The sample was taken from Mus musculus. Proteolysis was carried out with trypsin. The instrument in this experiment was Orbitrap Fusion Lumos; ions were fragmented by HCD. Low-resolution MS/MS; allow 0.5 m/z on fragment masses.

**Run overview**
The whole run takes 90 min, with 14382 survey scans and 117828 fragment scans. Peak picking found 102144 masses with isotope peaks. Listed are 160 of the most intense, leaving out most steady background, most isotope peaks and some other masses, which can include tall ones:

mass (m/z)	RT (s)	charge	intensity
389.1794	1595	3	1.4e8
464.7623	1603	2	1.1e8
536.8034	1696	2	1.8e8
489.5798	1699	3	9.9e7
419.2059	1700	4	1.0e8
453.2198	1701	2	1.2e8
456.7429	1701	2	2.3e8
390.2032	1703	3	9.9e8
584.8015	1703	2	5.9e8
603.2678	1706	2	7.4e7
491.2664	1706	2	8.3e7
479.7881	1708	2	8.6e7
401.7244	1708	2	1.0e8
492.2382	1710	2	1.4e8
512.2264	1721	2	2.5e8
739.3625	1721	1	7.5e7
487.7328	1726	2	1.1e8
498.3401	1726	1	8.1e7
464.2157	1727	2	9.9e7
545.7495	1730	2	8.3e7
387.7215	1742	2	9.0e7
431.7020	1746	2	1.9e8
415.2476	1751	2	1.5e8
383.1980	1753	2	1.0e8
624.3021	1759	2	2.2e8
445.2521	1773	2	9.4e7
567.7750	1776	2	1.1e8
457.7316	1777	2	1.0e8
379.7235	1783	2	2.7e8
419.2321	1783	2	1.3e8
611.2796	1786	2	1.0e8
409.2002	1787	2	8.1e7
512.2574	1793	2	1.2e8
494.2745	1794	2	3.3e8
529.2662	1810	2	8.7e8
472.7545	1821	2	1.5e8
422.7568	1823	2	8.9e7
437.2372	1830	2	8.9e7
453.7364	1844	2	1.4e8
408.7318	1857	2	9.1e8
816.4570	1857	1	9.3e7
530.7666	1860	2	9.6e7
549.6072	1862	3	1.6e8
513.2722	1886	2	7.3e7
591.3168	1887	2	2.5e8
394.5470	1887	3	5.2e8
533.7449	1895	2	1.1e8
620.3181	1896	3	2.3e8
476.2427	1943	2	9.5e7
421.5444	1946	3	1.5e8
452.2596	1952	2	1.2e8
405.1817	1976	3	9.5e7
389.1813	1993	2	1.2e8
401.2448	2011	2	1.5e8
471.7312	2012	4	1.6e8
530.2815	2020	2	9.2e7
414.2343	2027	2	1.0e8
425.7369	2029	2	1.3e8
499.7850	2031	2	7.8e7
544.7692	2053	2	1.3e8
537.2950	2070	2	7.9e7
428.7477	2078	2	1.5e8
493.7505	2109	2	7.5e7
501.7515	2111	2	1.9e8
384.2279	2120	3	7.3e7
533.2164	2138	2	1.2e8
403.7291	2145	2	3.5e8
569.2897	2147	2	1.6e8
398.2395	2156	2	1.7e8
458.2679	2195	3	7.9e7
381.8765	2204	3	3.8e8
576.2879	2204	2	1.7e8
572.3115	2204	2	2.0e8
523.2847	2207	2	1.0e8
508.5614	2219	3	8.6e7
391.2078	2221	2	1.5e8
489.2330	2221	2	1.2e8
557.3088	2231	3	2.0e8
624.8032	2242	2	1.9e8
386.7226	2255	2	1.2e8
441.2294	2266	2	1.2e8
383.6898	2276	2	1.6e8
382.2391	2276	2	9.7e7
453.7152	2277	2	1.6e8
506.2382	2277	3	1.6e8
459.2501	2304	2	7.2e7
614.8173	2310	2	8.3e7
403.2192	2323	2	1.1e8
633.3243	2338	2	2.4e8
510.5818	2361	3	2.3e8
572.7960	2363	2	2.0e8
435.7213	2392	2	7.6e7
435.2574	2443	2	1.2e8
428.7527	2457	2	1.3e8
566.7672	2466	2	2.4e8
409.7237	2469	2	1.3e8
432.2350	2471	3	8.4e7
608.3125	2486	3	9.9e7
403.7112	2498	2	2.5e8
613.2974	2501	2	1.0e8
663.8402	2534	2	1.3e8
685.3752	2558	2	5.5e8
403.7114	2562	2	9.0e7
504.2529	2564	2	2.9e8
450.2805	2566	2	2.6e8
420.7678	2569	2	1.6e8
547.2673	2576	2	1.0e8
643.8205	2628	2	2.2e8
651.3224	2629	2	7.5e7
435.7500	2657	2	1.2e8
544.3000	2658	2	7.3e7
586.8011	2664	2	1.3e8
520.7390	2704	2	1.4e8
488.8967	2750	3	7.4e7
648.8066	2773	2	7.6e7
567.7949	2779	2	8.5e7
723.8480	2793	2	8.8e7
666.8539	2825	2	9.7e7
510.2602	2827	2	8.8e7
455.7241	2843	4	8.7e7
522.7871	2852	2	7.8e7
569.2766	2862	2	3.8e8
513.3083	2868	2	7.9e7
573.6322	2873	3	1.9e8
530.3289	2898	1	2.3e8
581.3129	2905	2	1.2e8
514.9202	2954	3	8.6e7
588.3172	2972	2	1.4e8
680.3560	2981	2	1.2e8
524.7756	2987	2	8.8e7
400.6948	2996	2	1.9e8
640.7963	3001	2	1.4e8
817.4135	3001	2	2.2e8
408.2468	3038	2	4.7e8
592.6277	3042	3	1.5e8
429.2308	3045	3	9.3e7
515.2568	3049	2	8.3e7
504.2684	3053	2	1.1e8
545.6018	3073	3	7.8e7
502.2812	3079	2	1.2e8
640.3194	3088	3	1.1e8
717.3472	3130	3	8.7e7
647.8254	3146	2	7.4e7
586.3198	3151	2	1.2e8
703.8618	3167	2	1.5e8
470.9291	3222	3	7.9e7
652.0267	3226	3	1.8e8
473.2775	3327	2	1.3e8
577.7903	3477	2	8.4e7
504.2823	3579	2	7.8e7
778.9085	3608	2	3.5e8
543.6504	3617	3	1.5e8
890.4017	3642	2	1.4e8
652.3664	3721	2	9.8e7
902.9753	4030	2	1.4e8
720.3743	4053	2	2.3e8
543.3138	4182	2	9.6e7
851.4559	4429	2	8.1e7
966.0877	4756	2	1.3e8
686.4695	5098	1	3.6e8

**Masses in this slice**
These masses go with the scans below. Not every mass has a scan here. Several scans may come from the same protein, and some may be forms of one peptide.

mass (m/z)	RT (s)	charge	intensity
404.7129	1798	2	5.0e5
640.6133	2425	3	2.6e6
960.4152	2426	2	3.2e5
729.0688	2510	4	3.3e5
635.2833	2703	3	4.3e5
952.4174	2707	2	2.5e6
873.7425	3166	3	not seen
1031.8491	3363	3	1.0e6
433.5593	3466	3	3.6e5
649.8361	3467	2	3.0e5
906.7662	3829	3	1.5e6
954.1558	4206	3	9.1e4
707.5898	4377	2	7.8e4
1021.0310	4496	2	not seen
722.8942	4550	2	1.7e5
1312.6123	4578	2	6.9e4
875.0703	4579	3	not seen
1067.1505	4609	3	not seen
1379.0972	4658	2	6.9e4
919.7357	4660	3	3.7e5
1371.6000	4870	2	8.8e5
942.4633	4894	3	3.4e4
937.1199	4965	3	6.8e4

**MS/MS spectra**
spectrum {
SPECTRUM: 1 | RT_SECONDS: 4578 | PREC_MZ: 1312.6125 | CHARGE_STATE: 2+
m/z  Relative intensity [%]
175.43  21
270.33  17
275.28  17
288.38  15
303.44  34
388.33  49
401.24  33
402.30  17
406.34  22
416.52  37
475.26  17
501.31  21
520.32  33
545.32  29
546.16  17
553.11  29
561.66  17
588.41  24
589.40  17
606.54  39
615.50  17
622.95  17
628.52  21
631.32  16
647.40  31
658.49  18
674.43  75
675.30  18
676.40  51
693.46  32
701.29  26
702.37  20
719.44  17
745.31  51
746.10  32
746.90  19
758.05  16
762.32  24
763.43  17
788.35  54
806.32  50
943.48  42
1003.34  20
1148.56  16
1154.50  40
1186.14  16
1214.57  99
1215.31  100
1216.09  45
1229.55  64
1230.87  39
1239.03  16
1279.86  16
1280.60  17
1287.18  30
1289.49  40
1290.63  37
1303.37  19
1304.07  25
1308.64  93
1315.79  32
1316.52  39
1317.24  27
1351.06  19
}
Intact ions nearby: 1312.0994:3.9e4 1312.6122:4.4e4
Assigned peaks:
y1 +R 175.43
y2 +Q 303.44
y3 +I 416.52
y4 +E 545.32
y5 +E 674.43
y6 +A 745.31
y11 1214.57
y12 +T 1315.79
y12^2 658.49
b3 +SLS 288.38
b6 +MC[+57.0215]N 693.46
b7 +L 806.32
b11 1308.64
b3-18 270.33
b4-18 401.24
b6-17 676.40
b7-18 788.35
a11 1280.60
precursor-18^2 1303.37
Candidate: SLSMC[+57.0215]NLIMEETPDSGLAEEIQR with an M+1 precursor [99%]
Protein: Amphiphysin (Amph, A0A668KM31)

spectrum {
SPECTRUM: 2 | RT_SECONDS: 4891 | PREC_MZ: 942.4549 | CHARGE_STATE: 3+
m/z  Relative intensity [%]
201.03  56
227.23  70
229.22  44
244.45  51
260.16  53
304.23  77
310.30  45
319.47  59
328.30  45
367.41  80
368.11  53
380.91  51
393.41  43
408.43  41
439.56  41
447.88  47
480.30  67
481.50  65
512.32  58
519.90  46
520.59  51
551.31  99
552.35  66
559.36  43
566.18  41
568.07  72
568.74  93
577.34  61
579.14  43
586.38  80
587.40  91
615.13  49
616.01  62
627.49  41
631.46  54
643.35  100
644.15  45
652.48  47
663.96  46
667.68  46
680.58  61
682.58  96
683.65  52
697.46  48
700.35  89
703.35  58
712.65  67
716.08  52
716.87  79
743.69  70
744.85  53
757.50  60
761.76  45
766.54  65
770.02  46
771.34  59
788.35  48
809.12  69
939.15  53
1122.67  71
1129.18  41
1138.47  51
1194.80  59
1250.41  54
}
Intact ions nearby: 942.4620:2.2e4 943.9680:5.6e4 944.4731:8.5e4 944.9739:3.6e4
Assigned peaks:
y2 +YK 310.30
y3 +G 367.41
y4 +L 480.30
y5 +A 551.31
y6 +E 680.58
y10 1122.67
y13^2 +GDV 697.46
b2 +M[+15.9949]R 304.23
b5 +GPE 587.40
b6 +L 700.35
b7 +G 757.50
b11^2 586.38
Candidate: M[+15.9949]RGPELGPETSMEGDVLDTLEALGYK with an M+1 precursor [95%]
Protein: Protein FAM98B (Fam98b, Q80VD1)

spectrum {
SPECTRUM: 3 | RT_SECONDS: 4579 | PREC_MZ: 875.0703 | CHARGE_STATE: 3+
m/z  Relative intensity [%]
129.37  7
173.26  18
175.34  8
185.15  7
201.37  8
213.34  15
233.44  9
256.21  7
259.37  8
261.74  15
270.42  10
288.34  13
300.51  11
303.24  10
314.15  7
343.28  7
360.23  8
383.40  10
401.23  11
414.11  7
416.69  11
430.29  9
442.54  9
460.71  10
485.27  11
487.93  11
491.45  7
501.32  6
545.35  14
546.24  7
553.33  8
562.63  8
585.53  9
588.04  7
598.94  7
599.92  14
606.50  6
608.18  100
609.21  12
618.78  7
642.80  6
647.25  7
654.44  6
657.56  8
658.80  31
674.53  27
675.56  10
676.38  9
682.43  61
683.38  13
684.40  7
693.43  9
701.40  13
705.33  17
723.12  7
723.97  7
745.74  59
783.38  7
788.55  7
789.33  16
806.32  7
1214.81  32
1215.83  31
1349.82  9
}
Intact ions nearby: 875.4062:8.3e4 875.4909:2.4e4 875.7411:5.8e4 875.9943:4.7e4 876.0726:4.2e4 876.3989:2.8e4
Assigned peaks:
y1 +R 175.34
y2 +Q 303.24
y4 +EI 545.35
y5 +E 674.53
y6 +A 745.74
y11 1214.81
y11^2 608.18
y12^2 +T 658.80
y13^2 +E 723.12
b2 +SL 201.37
b3 +S 288.34
b6 +MC[+57.0215]N 693.43
b7 +L 806.32
b12^2 705.33
y5-17 657.56
y11-18^2 598.94
b3-18 270.42
b4-18 401.23
b7-18 788.55
a2 173.26
y4 iso1 546.24
y5 iso1 675.56
y11 iso1 1215.83
Candidate: SLSMC[+57.0215]NLIMEETPDSGLAEEIQR [99%]
Protein: Amphiphysin (Amph, A0A668KM31)

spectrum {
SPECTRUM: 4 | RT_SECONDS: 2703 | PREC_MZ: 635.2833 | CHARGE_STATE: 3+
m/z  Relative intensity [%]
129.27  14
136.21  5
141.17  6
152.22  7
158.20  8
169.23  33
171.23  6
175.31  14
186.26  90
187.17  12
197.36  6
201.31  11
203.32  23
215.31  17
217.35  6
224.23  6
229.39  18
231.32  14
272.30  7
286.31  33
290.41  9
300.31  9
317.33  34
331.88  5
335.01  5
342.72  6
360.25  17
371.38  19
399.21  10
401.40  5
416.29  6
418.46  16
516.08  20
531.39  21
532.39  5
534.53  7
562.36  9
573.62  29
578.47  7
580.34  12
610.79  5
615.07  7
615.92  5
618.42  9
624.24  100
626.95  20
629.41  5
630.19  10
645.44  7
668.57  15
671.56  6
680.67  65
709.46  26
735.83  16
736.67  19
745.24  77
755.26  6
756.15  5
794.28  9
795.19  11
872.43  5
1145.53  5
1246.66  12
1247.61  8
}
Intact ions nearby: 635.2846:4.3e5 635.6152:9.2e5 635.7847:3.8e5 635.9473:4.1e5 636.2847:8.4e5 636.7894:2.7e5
Assigned peaks:
y1 +R 175.31
y2 +D 290.41
y3 +Q 418.46
y4 +L 531.39
y5 +H 668.57
y5^2 335.01
y8^2 +DC[+57.0215]S 516.08
y9 +D 1145.53
y9^2 573.62
y10 +T 1246.66
y10^2 624.24
y11^2 +I 680.67
y12^2 +E 745.24
b2 +GQ 186.26
b3 +M 317.33
b4 +V 416.29
y2-18 272.30
y3-17 401.40
y10-18^2 615.07
y11-18^2 671.56
b2-17 169.23
b3-17 300.31
a2 or y1-17 158.20
precursor-18^3 629.41
y4 iso1 532.39
y10 iso1 1247.61
Candidate: GQMVEITDDC[+57.0215]SHLQDR [99%]
Protein: Gamma-crystallin F (Crygf, Q9CXV3) (or a close relative)

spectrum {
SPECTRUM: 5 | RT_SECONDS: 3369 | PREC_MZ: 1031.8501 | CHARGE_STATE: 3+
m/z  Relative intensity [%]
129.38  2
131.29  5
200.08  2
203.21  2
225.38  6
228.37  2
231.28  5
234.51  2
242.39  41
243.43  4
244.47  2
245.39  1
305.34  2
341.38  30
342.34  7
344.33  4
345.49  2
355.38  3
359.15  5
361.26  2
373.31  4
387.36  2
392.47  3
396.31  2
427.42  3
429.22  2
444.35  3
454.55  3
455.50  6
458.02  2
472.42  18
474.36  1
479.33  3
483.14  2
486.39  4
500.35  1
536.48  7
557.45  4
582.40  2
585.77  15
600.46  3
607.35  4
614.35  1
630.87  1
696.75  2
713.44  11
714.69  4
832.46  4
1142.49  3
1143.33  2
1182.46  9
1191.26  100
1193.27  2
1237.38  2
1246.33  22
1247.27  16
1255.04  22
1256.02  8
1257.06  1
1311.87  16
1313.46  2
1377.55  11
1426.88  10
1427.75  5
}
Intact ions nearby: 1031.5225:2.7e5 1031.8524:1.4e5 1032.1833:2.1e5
Assigned peaks:
y3 +ASK 305.34
y4 +S 392.47
y5 +S 479.33
y6 +G 536.48
y7 +A 607.35
y9 +PQ 832.46
y23^2 1191.26
y25^2 +IQ 1311.87
y26^2 +M 1377.55
y27^2 +V 1426.88
b2 +LQ 242.39
b3 +V 341.38
b4 +M 472.42
b6 +IQ 713.44
y1-18 129.38
y23-18^2 1182.46
y24-18^2 1246.33
b2-17 225.38
b4-17 455.50
Candidate: LQVMIQPSEDIVRPEN[+0.9840]GPEQPQAGSSASK [75%]; or LQVMIQPSEDIVRPENGPEQ[+0.9840]PQAGSSASK [5%]
Protein: Sodium- and chloride-dependent GABA transporter 1 (Slc6a1, P31648), if the peptide is right

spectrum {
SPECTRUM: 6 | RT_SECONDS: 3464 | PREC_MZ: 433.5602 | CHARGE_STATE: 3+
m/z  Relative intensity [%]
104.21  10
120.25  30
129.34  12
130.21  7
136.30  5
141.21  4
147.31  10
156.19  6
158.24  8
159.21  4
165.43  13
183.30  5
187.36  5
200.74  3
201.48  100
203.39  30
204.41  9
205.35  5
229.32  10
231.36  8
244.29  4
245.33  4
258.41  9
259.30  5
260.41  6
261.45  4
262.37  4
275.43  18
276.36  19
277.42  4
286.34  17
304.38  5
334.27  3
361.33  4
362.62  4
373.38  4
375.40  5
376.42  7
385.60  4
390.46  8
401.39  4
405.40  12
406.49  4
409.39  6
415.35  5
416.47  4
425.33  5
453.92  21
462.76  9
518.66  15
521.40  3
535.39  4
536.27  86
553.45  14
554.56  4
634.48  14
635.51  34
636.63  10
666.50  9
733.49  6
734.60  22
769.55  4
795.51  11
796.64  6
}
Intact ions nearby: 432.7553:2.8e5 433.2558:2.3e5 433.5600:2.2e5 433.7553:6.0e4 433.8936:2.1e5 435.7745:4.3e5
Assigned peaks:
y1 +K 147.31
y2 +K 275.43
y3 +D 390.46
y4 +Y 553.45
y5 +I 666.50
y6 +E 795.51
y8^2 +FQ 536.27
b2 +DI 229.32
b3 +F 376.42
y2-17 258.41
y3-17 373.38
y4-18 535.39
imm. F 120.25
imm. Y 136.30
y4 iso1 554.56
y6 iso1 796.64
Candidate: DIFQEIYDKK [90%]

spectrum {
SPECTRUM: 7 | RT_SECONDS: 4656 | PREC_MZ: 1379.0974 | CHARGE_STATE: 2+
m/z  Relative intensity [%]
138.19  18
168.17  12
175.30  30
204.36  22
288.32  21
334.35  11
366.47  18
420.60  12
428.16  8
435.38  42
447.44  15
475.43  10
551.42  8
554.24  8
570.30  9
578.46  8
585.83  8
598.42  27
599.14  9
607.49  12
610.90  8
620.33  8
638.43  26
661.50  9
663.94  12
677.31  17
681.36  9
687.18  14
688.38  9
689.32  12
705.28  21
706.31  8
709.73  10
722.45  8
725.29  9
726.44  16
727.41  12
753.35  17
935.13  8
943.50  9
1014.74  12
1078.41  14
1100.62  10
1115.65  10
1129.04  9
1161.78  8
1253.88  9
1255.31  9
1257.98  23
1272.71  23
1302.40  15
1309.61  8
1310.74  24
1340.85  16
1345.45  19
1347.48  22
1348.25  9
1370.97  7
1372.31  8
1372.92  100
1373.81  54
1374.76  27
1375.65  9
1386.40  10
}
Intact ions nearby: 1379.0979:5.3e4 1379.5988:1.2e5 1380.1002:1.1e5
Assigned peaks:
y1 +R 175.30
y2 +L 288.32
y3 +F 435.38
y4 +Y 598.42
y5 +Q 726.44
y7 +GC[+57.0215] 943.50
y8 +A 1014.74
y9 +F 1161.78
y11 +PN 1372.92
b6 705.28
a6 677.31
a9 1100.62
y11^2 or b6-18 687.18
b6 iso1 706.31
y11 iso1 1373.81
Candidate: VDSGC[+57.0215]WM[+15.9949]LYEQPNFAGC[+57.0215]QYFLR [99%]
Protein: Gamma-crystallin F (Crygf, Q9CXV3) (or a close relative)

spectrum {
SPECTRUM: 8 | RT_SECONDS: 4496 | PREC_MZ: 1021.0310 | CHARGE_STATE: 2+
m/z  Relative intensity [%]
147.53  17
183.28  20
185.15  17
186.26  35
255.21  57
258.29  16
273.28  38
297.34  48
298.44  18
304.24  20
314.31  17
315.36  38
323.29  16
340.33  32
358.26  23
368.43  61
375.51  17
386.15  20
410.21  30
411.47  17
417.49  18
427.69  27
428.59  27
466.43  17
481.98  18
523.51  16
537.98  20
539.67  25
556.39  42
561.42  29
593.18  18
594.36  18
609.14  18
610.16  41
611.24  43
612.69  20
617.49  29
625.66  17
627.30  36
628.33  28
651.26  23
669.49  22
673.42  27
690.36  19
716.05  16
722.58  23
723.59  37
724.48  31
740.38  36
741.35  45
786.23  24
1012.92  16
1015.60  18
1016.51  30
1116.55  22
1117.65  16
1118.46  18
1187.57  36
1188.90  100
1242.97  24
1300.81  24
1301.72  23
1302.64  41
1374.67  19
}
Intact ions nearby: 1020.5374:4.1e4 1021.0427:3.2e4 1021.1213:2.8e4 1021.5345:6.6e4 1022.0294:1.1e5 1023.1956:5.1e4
Assigned peaks:
y2 +ER 304.24
y3 +I 417.49
y6 +NAA 673.42
y10 1015.60
y11 +T 1116.55
y12 +A 1187.57
y13 +I 1300.81
b3 +EAN 315.36
b7 741.35
b2-18 183.28
b4-18 410.21
b6-18 610.16
b6-17 611.24
y11 iso1 1117.65
y13 iso1 1301.72
Candidate: EANLQ[+0.9840]ALIATGGDINAAIER [30%]; or EANLQALIATGGDINAAIER with an M+1 precursor [10%]
Protein: Ubiquilin-2 (Ubqln2, Q9QZM0) (or a close relative), if the peptide is right

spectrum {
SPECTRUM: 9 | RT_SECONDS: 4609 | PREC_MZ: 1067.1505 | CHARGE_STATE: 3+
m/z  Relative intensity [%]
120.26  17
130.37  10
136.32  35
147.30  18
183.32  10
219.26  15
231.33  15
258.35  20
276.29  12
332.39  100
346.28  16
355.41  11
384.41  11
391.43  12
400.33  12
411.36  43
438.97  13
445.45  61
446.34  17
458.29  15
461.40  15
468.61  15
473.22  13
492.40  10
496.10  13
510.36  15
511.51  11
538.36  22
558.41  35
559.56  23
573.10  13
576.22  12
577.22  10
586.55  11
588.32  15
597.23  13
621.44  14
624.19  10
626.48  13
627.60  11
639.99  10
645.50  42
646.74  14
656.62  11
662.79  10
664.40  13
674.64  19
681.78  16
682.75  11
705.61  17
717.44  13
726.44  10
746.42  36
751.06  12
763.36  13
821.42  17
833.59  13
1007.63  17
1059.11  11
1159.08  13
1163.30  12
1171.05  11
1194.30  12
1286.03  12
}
Assigned peaks:
y1 +K 147.30
y3 +GQ 332.39
y4 +L 445.45
y5 +L 558.41
y6 +S 645.50
y7 +T 746.42
y8 +S 833.59
y10 +SS 1007.63
y19^2 1059.11
b2 +FA 219.26
b3 +G 276.29
b5 +YV 538.36
b7 +TS 726.44
b6-18 621.44
b8-18 821.42
a5 510.36
a4 or b8-18^2 411.36
imm. F 120.26
imm. Y 136.32
y4 iso1 446.34
Candidate: FAGYVTSIAATELEDDDDDYSSSTSLLGQK with an M+1 precursor [80%]
Protein: Splicing factor 3B subunit 1 (Sf3b1, Q99NB9), if the peptide is right

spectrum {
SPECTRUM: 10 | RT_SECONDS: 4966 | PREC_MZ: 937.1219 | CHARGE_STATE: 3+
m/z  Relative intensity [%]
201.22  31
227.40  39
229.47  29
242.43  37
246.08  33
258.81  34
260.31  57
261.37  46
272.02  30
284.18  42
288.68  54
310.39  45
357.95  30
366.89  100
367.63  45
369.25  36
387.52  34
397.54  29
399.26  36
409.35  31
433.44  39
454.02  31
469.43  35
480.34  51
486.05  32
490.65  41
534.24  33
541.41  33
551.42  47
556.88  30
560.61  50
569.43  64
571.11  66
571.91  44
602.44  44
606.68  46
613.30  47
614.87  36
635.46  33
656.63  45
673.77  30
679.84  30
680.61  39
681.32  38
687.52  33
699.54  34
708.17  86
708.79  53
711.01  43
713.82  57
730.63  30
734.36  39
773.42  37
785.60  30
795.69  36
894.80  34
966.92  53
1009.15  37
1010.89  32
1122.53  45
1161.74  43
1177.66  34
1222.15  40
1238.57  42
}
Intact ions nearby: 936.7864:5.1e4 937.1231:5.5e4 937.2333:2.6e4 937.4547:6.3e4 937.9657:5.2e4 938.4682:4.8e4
Assigned peaks:
y2 +YK 310.39
y4 +LG 480.34
y5 +A 551.42
y6 +E 680.61
y7^2 +L 397.54
y10 +LDT 1122.53
b13^2 708.79
b15-18^2 785.60
a2 260.31
Candidate: MRGPELGPETSMEGDVLDTLEALGYK with an M+1 precursor [80%]; or MR[+0.9840]GPELGPETSMEGDVLDTLEALGYK [10%]
Protein: Protein FAM98B (Fam98b, Q80VD1)

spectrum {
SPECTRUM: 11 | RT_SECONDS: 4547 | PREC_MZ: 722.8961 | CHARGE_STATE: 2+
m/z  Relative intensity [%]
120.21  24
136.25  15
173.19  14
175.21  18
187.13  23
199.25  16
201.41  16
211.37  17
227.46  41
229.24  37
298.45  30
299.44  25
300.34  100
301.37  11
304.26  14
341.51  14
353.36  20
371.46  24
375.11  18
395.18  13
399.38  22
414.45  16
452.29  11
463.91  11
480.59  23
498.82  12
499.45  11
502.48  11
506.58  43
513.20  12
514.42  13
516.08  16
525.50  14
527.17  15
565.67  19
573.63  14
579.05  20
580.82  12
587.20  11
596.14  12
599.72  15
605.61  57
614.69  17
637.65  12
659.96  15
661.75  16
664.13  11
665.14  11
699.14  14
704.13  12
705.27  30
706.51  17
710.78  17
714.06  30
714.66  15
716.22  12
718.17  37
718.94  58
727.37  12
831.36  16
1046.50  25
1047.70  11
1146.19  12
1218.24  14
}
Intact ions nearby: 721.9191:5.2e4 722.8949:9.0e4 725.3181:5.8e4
Assigned peaks:
y1 +R 175.21
y2 +E 304.26
y3 +A 375.11
y4 +M 506.58
y5 +V 605.61
y6 +L 718.17
y9 +NTL 1046.50
y10^2 +V 573.63
b2 +LD 229.24
b3 +A 300.34
b4 +V 399.38
b5 +N 513.20
b7 +TL 727.37
b2-18 211.37
a2 201.41
a4 371.46
precursor-18^2 714.06
Candidate: LDAVNTLLVMAER [99%]
Protein: Myoferlin (Myof, Q69ZN7)

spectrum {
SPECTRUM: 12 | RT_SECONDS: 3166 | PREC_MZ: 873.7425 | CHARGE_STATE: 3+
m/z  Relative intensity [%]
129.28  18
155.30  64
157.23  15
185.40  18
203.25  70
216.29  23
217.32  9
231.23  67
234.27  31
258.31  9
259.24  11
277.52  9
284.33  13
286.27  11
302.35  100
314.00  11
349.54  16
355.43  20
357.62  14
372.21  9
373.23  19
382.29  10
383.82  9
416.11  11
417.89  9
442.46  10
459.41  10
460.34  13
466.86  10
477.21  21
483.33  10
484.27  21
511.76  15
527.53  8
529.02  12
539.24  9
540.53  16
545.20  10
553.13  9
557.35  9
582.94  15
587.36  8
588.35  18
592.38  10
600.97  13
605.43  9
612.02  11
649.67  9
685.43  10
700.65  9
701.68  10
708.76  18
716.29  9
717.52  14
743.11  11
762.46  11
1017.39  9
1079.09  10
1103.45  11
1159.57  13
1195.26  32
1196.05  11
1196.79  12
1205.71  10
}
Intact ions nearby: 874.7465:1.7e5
Assigned peaks:
y2 +SK 234.27
y4 +QD 477.21
y5 +Q 605.43
y10 1205.71
y16^3 612.02
y18^2 +LS 1017.39
y20^2 +GD 1103.45
y21^2 +L 1159.57
y22^2 +A 1195.26
b2 +VM 231.23
b3 +A 302.35
b6 +LGD 587.36
b7 +L 700.65
y1-18 129.28
y2-18 216.29
y4-18 459.41
y4-17 460.34
y5-17 588.35
b3-18 284.33
a2 203.25
Candidate: VMALGDLSKPSEDAVEENEQQDSK [90%]
Protein: Sodium/potassium/calcium exchanger 1 (Slc24a1, Q91WD8)

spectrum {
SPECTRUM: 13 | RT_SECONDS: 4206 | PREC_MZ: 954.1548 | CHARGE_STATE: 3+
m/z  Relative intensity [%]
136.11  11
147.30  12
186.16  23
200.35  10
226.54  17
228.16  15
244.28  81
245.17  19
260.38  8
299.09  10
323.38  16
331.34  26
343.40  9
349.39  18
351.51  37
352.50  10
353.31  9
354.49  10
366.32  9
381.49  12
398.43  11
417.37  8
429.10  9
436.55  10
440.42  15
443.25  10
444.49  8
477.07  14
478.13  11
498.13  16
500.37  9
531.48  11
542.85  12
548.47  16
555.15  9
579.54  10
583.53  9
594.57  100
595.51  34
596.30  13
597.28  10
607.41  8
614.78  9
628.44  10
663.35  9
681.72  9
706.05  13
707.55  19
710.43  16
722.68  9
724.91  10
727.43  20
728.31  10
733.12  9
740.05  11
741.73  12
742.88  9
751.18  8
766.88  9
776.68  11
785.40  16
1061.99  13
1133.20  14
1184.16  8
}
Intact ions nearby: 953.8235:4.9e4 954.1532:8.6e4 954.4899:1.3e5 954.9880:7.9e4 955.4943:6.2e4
Assigned peaks:
y1 +K 147.30
y2 +P 244.28
y3 +V 343.40
y4 +P 440.42
y6 +PG 594.57
y7 +Q 722.68
b2 +QV 228.16
b4 +AV 398.43
b7 +SEL 727.43
b7-17 710.43
y6 iso1 595.51
b7 iso1 728.31
Candidate: QVAVSELLENVGQVNEQDGGAQPGPVPK with an M+1 precursor [75%]; or QVAVSELLEN[+0.9840]VGQVNEQDGGAQPGPVPK [5%]
Protein: Wolframin (Wfs1, P56695), if the peptide is right

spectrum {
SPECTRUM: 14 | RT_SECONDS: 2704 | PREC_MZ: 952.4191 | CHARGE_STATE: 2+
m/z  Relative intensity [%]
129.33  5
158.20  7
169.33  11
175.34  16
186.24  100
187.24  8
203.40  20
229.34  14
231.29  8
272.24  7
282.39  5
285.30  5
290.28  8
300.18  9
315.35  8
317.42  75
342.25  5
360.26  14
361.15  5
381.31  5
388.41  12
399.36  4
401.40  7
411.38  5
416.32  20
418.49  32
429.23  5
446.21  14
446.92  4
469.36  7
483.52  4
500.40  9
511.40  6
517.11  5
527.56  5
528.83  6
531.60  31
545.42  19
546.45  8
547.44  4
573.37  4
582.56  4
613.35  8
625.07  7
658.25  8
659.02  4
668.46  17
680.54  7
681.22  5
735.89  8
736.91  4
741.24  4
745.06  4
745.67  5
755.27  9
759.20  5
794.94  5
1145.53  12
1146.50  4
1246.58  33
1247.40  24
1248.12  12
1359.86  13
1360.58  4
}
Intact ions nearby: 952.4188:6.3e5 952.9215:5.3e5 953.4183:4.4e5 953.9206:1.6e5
Same neutral mass as scan 4, in a different charge state and at about the same time. Shared peaks include that scan's y3, y4, y5, y9, y9^2, y10, y11^2 and y12^2.
Assigned peaks:
y1 +R 175.34
y2 +D 290.28
y3 +Q 418.49
y4 +L 531.60
y5 +H 668.46
y6 +S 755.27
y9 +DDC[+57.0215] 1145.53
y9^2 573.37
y10 +T 1246.58
y11 +I 1359.86
y11^2 680.54
y12^2 +E 745.06
b2 +GQ 186.24
b3 +M 317.42
b4 +V 416.32
b5 +E 545.42
y2-18 272.24
y3-17 401.40
b2-17 169.33
b3-17 300.18
b4-17 399.36
b5-18 527.56
a4 388.41
b5 iso1 546.45
y9 iso1 1146.50
y10 iso1 1247.40
Candidate: GQMVEITDDC[+57.0215]SHLQDR [99%]
Protein: Gamma-crystallin F (Crygf, Q9CXV3) (or a close relative)

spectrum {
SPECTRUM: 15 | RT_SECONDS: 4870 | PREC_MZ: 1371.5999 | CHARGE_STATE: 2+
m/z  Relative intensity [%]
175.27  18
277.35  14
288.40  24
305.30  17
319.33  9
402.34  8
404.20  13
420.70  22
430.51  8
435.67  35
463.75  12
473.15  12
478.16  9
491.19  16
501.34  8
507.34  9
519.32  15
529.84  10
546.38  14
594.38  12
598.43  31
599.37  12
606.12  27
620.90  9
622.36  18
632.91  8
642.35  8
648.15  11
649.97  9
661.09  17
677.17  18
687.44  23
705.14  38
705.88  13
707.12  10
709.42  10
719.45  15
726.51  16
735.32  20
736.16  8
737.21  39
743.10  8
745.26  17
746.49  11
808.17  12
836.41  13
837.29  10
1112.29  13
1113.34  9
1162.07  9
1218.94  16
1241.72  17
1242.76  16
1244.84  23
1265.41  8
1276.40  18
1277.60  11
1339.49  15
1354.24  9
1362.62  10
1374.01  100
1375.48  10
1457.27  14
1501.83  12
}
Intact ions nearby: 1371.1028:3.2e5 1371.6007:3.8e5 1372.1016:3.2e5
Relative to scan 7, this peptide measures about 15.00 Da lighter. The peaks in common include that scan's b6, y1, y2, y3, y4 and y5.
Assigned peaks:
y1 +R 175.27
y2 +L 288.40
y3 +F 435.67
y4 +Y 598.43
y5 +Q 726.51
y11 1374.01
y12 +Q 1501.83
b5 519.32
b6 +W 705.14
b7 +M 836.41
b10 +LYE 1241.72
y5-17 709.42
b5-18 501.34
a5 491.19
b6-18 or y11^2 687.44
precursor-18^2 1362.62
y4 iso1 599.37
b10 iso1 1242.76
Candidate: VDSGC[+57.0215]WMLYEQPN[+0.9840]FAGC[+57.0215]QYFLR [65%]; or VDSGC[+57.0215]WMLYEQPNFAGC[+57.0215]Q[+0.9840]YFLR [20%]
Protein: Gamma-crystallin F (Crygf, Q9CXV3) (or a close relative)

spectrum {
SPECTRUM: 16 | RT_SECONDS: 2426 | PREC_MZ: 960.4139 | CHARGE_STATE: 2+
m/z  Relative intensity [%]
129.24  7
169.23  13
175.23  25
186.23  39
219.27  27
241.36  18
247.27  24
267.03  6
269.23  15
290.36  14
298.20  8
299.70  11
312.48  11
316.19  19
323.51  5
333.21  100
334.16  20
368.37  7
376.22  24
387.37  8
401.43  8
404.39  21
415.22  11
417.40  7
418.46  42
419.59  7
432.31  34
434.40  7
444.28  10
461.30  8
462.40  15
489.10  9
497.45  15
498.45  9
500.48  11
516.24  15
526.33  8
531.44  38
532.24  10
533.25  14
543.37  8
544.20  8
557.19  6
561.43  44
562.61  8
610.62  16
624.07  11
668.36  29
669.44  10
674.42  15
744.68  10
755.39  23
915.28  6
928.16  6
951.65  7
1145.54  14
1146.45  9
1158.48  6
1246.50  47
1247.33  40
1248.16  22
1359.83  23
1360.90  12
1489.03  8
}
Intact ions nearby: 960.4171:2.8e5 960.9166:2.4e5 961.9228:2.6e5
Against scan 4, the neutral mass is about 15.99 Da heavier. Recurring here: that scan's y1, y2, y3, y4, y5, y9, y10 and y10^2. Moved by the same mass: scan 4's b3 to 333.21, b4 to 432.31.
Assigned peaks:
y1 +R 175.23
y2 +D 290.36
y3 +Q 418.46
y4 +L 531.44
y5 +H 668.36
y6 +S 755.39
y7 +C[+57.0215] 915.28
y9 +DD 1145.54
y10 +T 1246.50
y10^2 624.07
y11 +I 1359.83
b2 +GQ 186.23
b3 +M[+15.9949] 333.21
b4 +V 432.31
b5 +E 561.43
b6 +I 674.42
y3-17 401.43
b2-17 169.23
b3-17 316.19
b4-17 415.22
b5-18 543.37
a4 404.39
a5 533.25
precursor-18^2 951.65
y3 iso1 419.59
y4 iso1 532.24
b5 iso1 562.61
y5 iso1 669.44
y9 iso1 1146.45
y10 iso1 1247.33
y11 iso1 1360.90
Candidate: GQM[+15.9949]VEITDDC[+57.0215]SHLQDR [99%]
Protein: Gamma-crystallin F (Crygf, Q9CXV3) (or a close relative)

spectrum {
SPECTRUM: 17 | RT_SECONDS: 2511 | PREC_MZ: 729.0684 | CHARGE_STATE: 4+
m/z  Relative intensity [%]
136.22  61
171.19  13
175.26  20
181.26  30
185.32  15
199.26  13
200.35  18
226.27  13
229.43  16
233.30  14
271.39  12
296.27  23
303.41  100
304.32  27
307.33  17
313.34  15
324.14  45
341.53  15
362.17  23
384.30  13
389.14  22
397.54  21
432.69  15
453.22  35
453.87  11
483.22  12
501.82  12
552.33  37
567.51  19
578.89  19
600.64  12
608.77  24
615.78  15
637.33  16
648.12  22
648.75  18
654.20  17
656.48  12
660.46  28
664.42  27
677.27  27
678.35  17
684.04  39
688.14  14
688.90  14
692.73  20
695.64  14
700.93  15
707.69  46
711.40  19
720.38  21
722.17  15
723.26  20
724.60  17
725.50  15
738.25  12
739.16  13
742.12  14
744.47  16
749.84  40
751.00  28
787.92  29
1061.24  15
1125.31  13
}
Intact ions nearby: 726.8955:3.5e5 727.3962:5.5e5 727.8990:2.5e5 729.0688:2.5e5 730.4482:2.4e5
Assigned peaks:
y1 +R 175.26
y5 677.27
y9^2 578.89
y12^2 +NNN 749.84
y17^3 684.04
y18^2 +A 1061.24
y20^2 +GA 1125.31
b2 +YC[+57.0215] 324.14
b3 +E 453.22
b4 +V 552.33
a2 296.27
imm. Y 136.22
Candidate: YC[+57.0215]EVLGAAATTDYNNNHEGREEDQ[+0.9840]R [50%]; or YC[+57.0215]EVLGAAATTDYNN[+0.9840]NHEGREEDQR [15%]; or YC[+57.0215]EVLGAAATTDYNNN[+0.9840]HEGREEDQR [15%]
Protein: Large proline-rich protein BAG6 (Bag6, Q9Z1R2), if the peptide is right

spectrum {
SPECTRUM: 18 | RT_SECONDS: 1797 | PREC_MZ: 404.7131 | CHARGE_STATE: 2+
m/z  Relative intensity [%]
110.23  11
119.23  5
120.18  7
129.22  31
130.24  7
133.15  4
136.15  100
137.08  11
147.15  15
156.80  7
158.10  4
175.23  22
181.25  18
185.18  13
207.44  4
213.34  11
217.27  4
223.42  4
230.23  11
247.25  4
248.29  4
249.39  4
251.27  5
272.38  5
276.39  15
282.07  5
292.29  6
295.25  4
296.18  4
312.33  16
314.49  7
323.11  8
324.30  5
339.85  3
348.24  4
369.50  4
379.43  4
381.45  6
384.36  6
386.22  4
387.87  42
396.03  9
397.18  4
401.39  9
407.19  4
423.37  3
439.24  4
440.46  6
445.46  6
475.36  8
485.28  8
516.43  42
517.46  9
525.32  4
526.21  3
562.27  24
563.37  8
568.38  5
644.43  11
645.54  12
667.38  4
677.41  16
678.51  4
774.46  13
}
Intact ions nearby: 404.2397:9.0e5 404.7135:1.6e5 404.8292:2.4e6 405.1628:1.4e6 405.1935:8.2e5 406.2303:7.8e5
Assigned peaks:
y1 +R 175.23
y2 +H 312.33
y1-17 158.10
a1 129.22
precursor-18^2 396.03
imm. H 110.23
Candidate: RDPAGHR [90%]
Protein: eIF-2-alpha kinase GCN2 (Eif2ak4, Q9QZ05)

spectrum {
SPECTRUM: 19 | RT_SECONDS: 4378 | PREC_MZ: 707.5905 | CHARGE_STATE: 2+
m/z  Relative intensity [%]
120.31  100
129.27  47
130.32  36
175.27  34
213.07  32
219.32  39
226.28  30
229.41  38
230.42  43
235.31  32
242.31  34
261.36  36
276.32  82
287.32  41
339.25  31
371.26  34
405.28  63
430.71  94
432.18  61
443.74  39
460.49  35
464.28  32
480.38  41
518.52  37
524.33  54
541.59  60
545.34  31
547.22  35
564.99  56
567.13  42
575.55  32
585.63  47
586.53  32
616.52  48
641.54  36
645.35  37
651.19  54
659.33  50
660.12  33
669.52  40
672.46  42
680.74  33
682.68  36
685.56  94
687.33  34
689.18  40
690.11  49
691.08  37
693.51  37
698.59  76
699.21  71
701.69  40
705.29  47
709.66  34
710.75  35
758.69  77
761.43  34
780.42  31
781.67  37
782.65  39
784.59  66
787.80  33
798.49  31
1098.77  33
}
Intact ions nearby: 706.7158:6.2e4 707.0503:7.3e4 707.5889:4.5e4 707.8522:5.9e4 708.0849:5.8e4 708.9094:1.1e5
Assigned peaks: nothing assigned
Candidate: unknown

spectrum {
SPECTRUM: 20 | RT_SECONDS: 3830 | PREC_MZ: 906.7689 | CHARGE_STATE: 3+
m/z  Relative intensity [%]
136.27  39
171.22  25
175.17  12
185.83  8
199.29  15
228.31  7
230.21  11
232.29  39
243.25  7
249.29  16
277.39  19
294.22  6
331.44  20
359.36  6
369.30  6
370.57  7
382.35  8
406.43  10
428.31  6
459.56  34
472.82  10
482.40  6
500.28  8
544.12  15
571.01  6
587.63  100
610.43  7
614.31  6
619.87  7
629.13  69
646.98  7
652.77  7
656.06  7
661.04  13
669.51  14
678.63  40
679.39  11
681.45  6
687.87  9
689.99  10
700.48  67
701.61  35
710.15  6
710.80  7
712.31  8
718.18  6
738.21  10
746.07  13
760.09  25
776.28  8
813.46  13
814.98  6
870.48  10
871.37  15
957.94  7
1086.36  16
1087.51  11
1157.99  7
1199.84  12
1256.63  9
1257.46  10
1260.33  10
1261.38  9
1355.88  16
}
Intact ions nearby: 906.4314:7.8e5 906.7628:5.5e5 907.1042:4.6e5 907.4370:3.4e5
Assigned peaks:
y1 +R 175.17
y2 +G 232.29
y3 +V 331.44
y4 +Q 459.56
y4^2 230.21
y5 +Q 587.63
y5^2 294.22
y6 +I 700.48
y7 +I 813.46
y8 +G 870.48
y10^2 +ES 544.12
y11 +I 1199.84
y22^2 1260.33
b2 +VV 199.29
b4 +ND 428.31
b11 1256.63
b11^2 629.13
b12 +V 1355.88
b12^2 678.63
b13^2 +Y 760.09
b12-18^2 669.51
a2 171.22
imm. Y 136.27
y6 iso1 701.61
Candidate: VVNDDC[+57.0215]THEADVYIESGIIQQVGR with an M+1 precursor [85%]
Protein: Dihydropyrimidinase-related protein 5 (Dpysl5, Q9EQF6)

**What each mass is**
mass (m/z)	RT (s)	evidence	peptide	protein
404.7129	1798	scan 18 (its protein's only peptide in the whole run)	RDPAGHR	Eif2ak4 (rests on one peptide)
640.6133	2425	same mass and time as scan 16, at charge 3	GQM[+15.9949]VEITDDC[+57.0215]SHLQDR	Crygf (or a close relative)
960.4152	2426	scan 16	GQM[+15.9949]VEITDDC[+57.0215]SHLQDR	Crygf (or a close relative)
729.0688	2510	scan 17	YC[+57.0215]EVLGAAATTDYNNNHEGREEDQ[+0.9840]R (uncertain)	Bag6, if the peptide is right
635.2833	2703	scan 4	GQMVEITDDC[+57.0215]SHLQDR	Crygf (or a close relative)
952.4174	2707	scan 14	GQMVEITDDC[+57.0215]SHLQDR	Crygf (or a close relative)
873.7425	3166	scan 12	VMALGDLSKPSEDAVEENEQQDSK	Slc24a1
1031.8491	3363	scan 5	LQVMIQPSEDIVRPEN[+0.9840]GPEQPQAGSSASK (uncertain)	Slc6a1, if the peptide is right
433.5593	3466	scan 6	DIFQEIYDKK	-
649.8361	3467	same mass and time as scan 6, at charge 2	DIFQEIYDKK	-
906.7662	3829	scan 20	VVNDDC[+57.0215]THEADVYIESGIIQQVGR with an M+1 precursor	Dpysl5
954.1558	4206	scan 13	QVAVSELLENVGQVNEQDGGAQPGPVPK with an M+1 precursor (uncertain)	Wfs1, if the peptide is right
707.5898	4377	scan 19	unassigned	-
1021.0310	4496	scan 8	EANLQ[+0.9840]ALIATGGDINAAIER (only a guess)	Ubqln2 (or a close relative), if the peptide is right
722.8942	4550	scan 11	LDAVNTLLVMAER	Myof
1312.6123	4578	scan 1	SLSMC[+57.0215]NLIMEETPDSGLAEEIQR with an M+1 precursor	Amph
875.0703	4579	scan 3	SLSMC[+57.0215]NLIMEETPDSGLAEEIQR	Amph
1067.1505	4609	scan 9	FAGYVTSIAATELEDDDDDYSSSTSLLGQK with an M+1 precursor (uncertain)	Sf3b1, if the peptide is right
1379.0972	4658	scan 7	VDSGC[+57.0215]WM[+15.9949]LYEQPNFAGC[+57.0215]QYFLR	Crygf (or a close relative)
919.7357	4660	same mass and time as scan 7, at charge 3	VDSGC[+57.0215]WM[+15.9949]LYEQPNFAGC[+57.0215]QYFLR	Crygf (or a close relative)
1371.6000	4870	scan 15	VDSGC[+57.0215]WMLYEQPN[+0.9840]FAGC[+57.0215]QYFLR (site uncertain)	Crygf (or a close relative)
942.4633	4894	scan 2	M[+15.9949]RGPELGPETSMEGDVLDTLEALGYK with an M+1 precursor	Fam98b
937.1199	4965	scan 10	MRGPELGPETSMEGDVLDTLEALGYK with an M+1 precursor (uncertain)	Fam98b

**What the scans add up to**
- Scans 4, 7, 14, 15 and 16: 2 peptides of Gamma-crystallin F (Crygf, Q9CXV3). These scans cover residues 38-59 and 100-115 of its 174 residues. Each could also come from a close relative.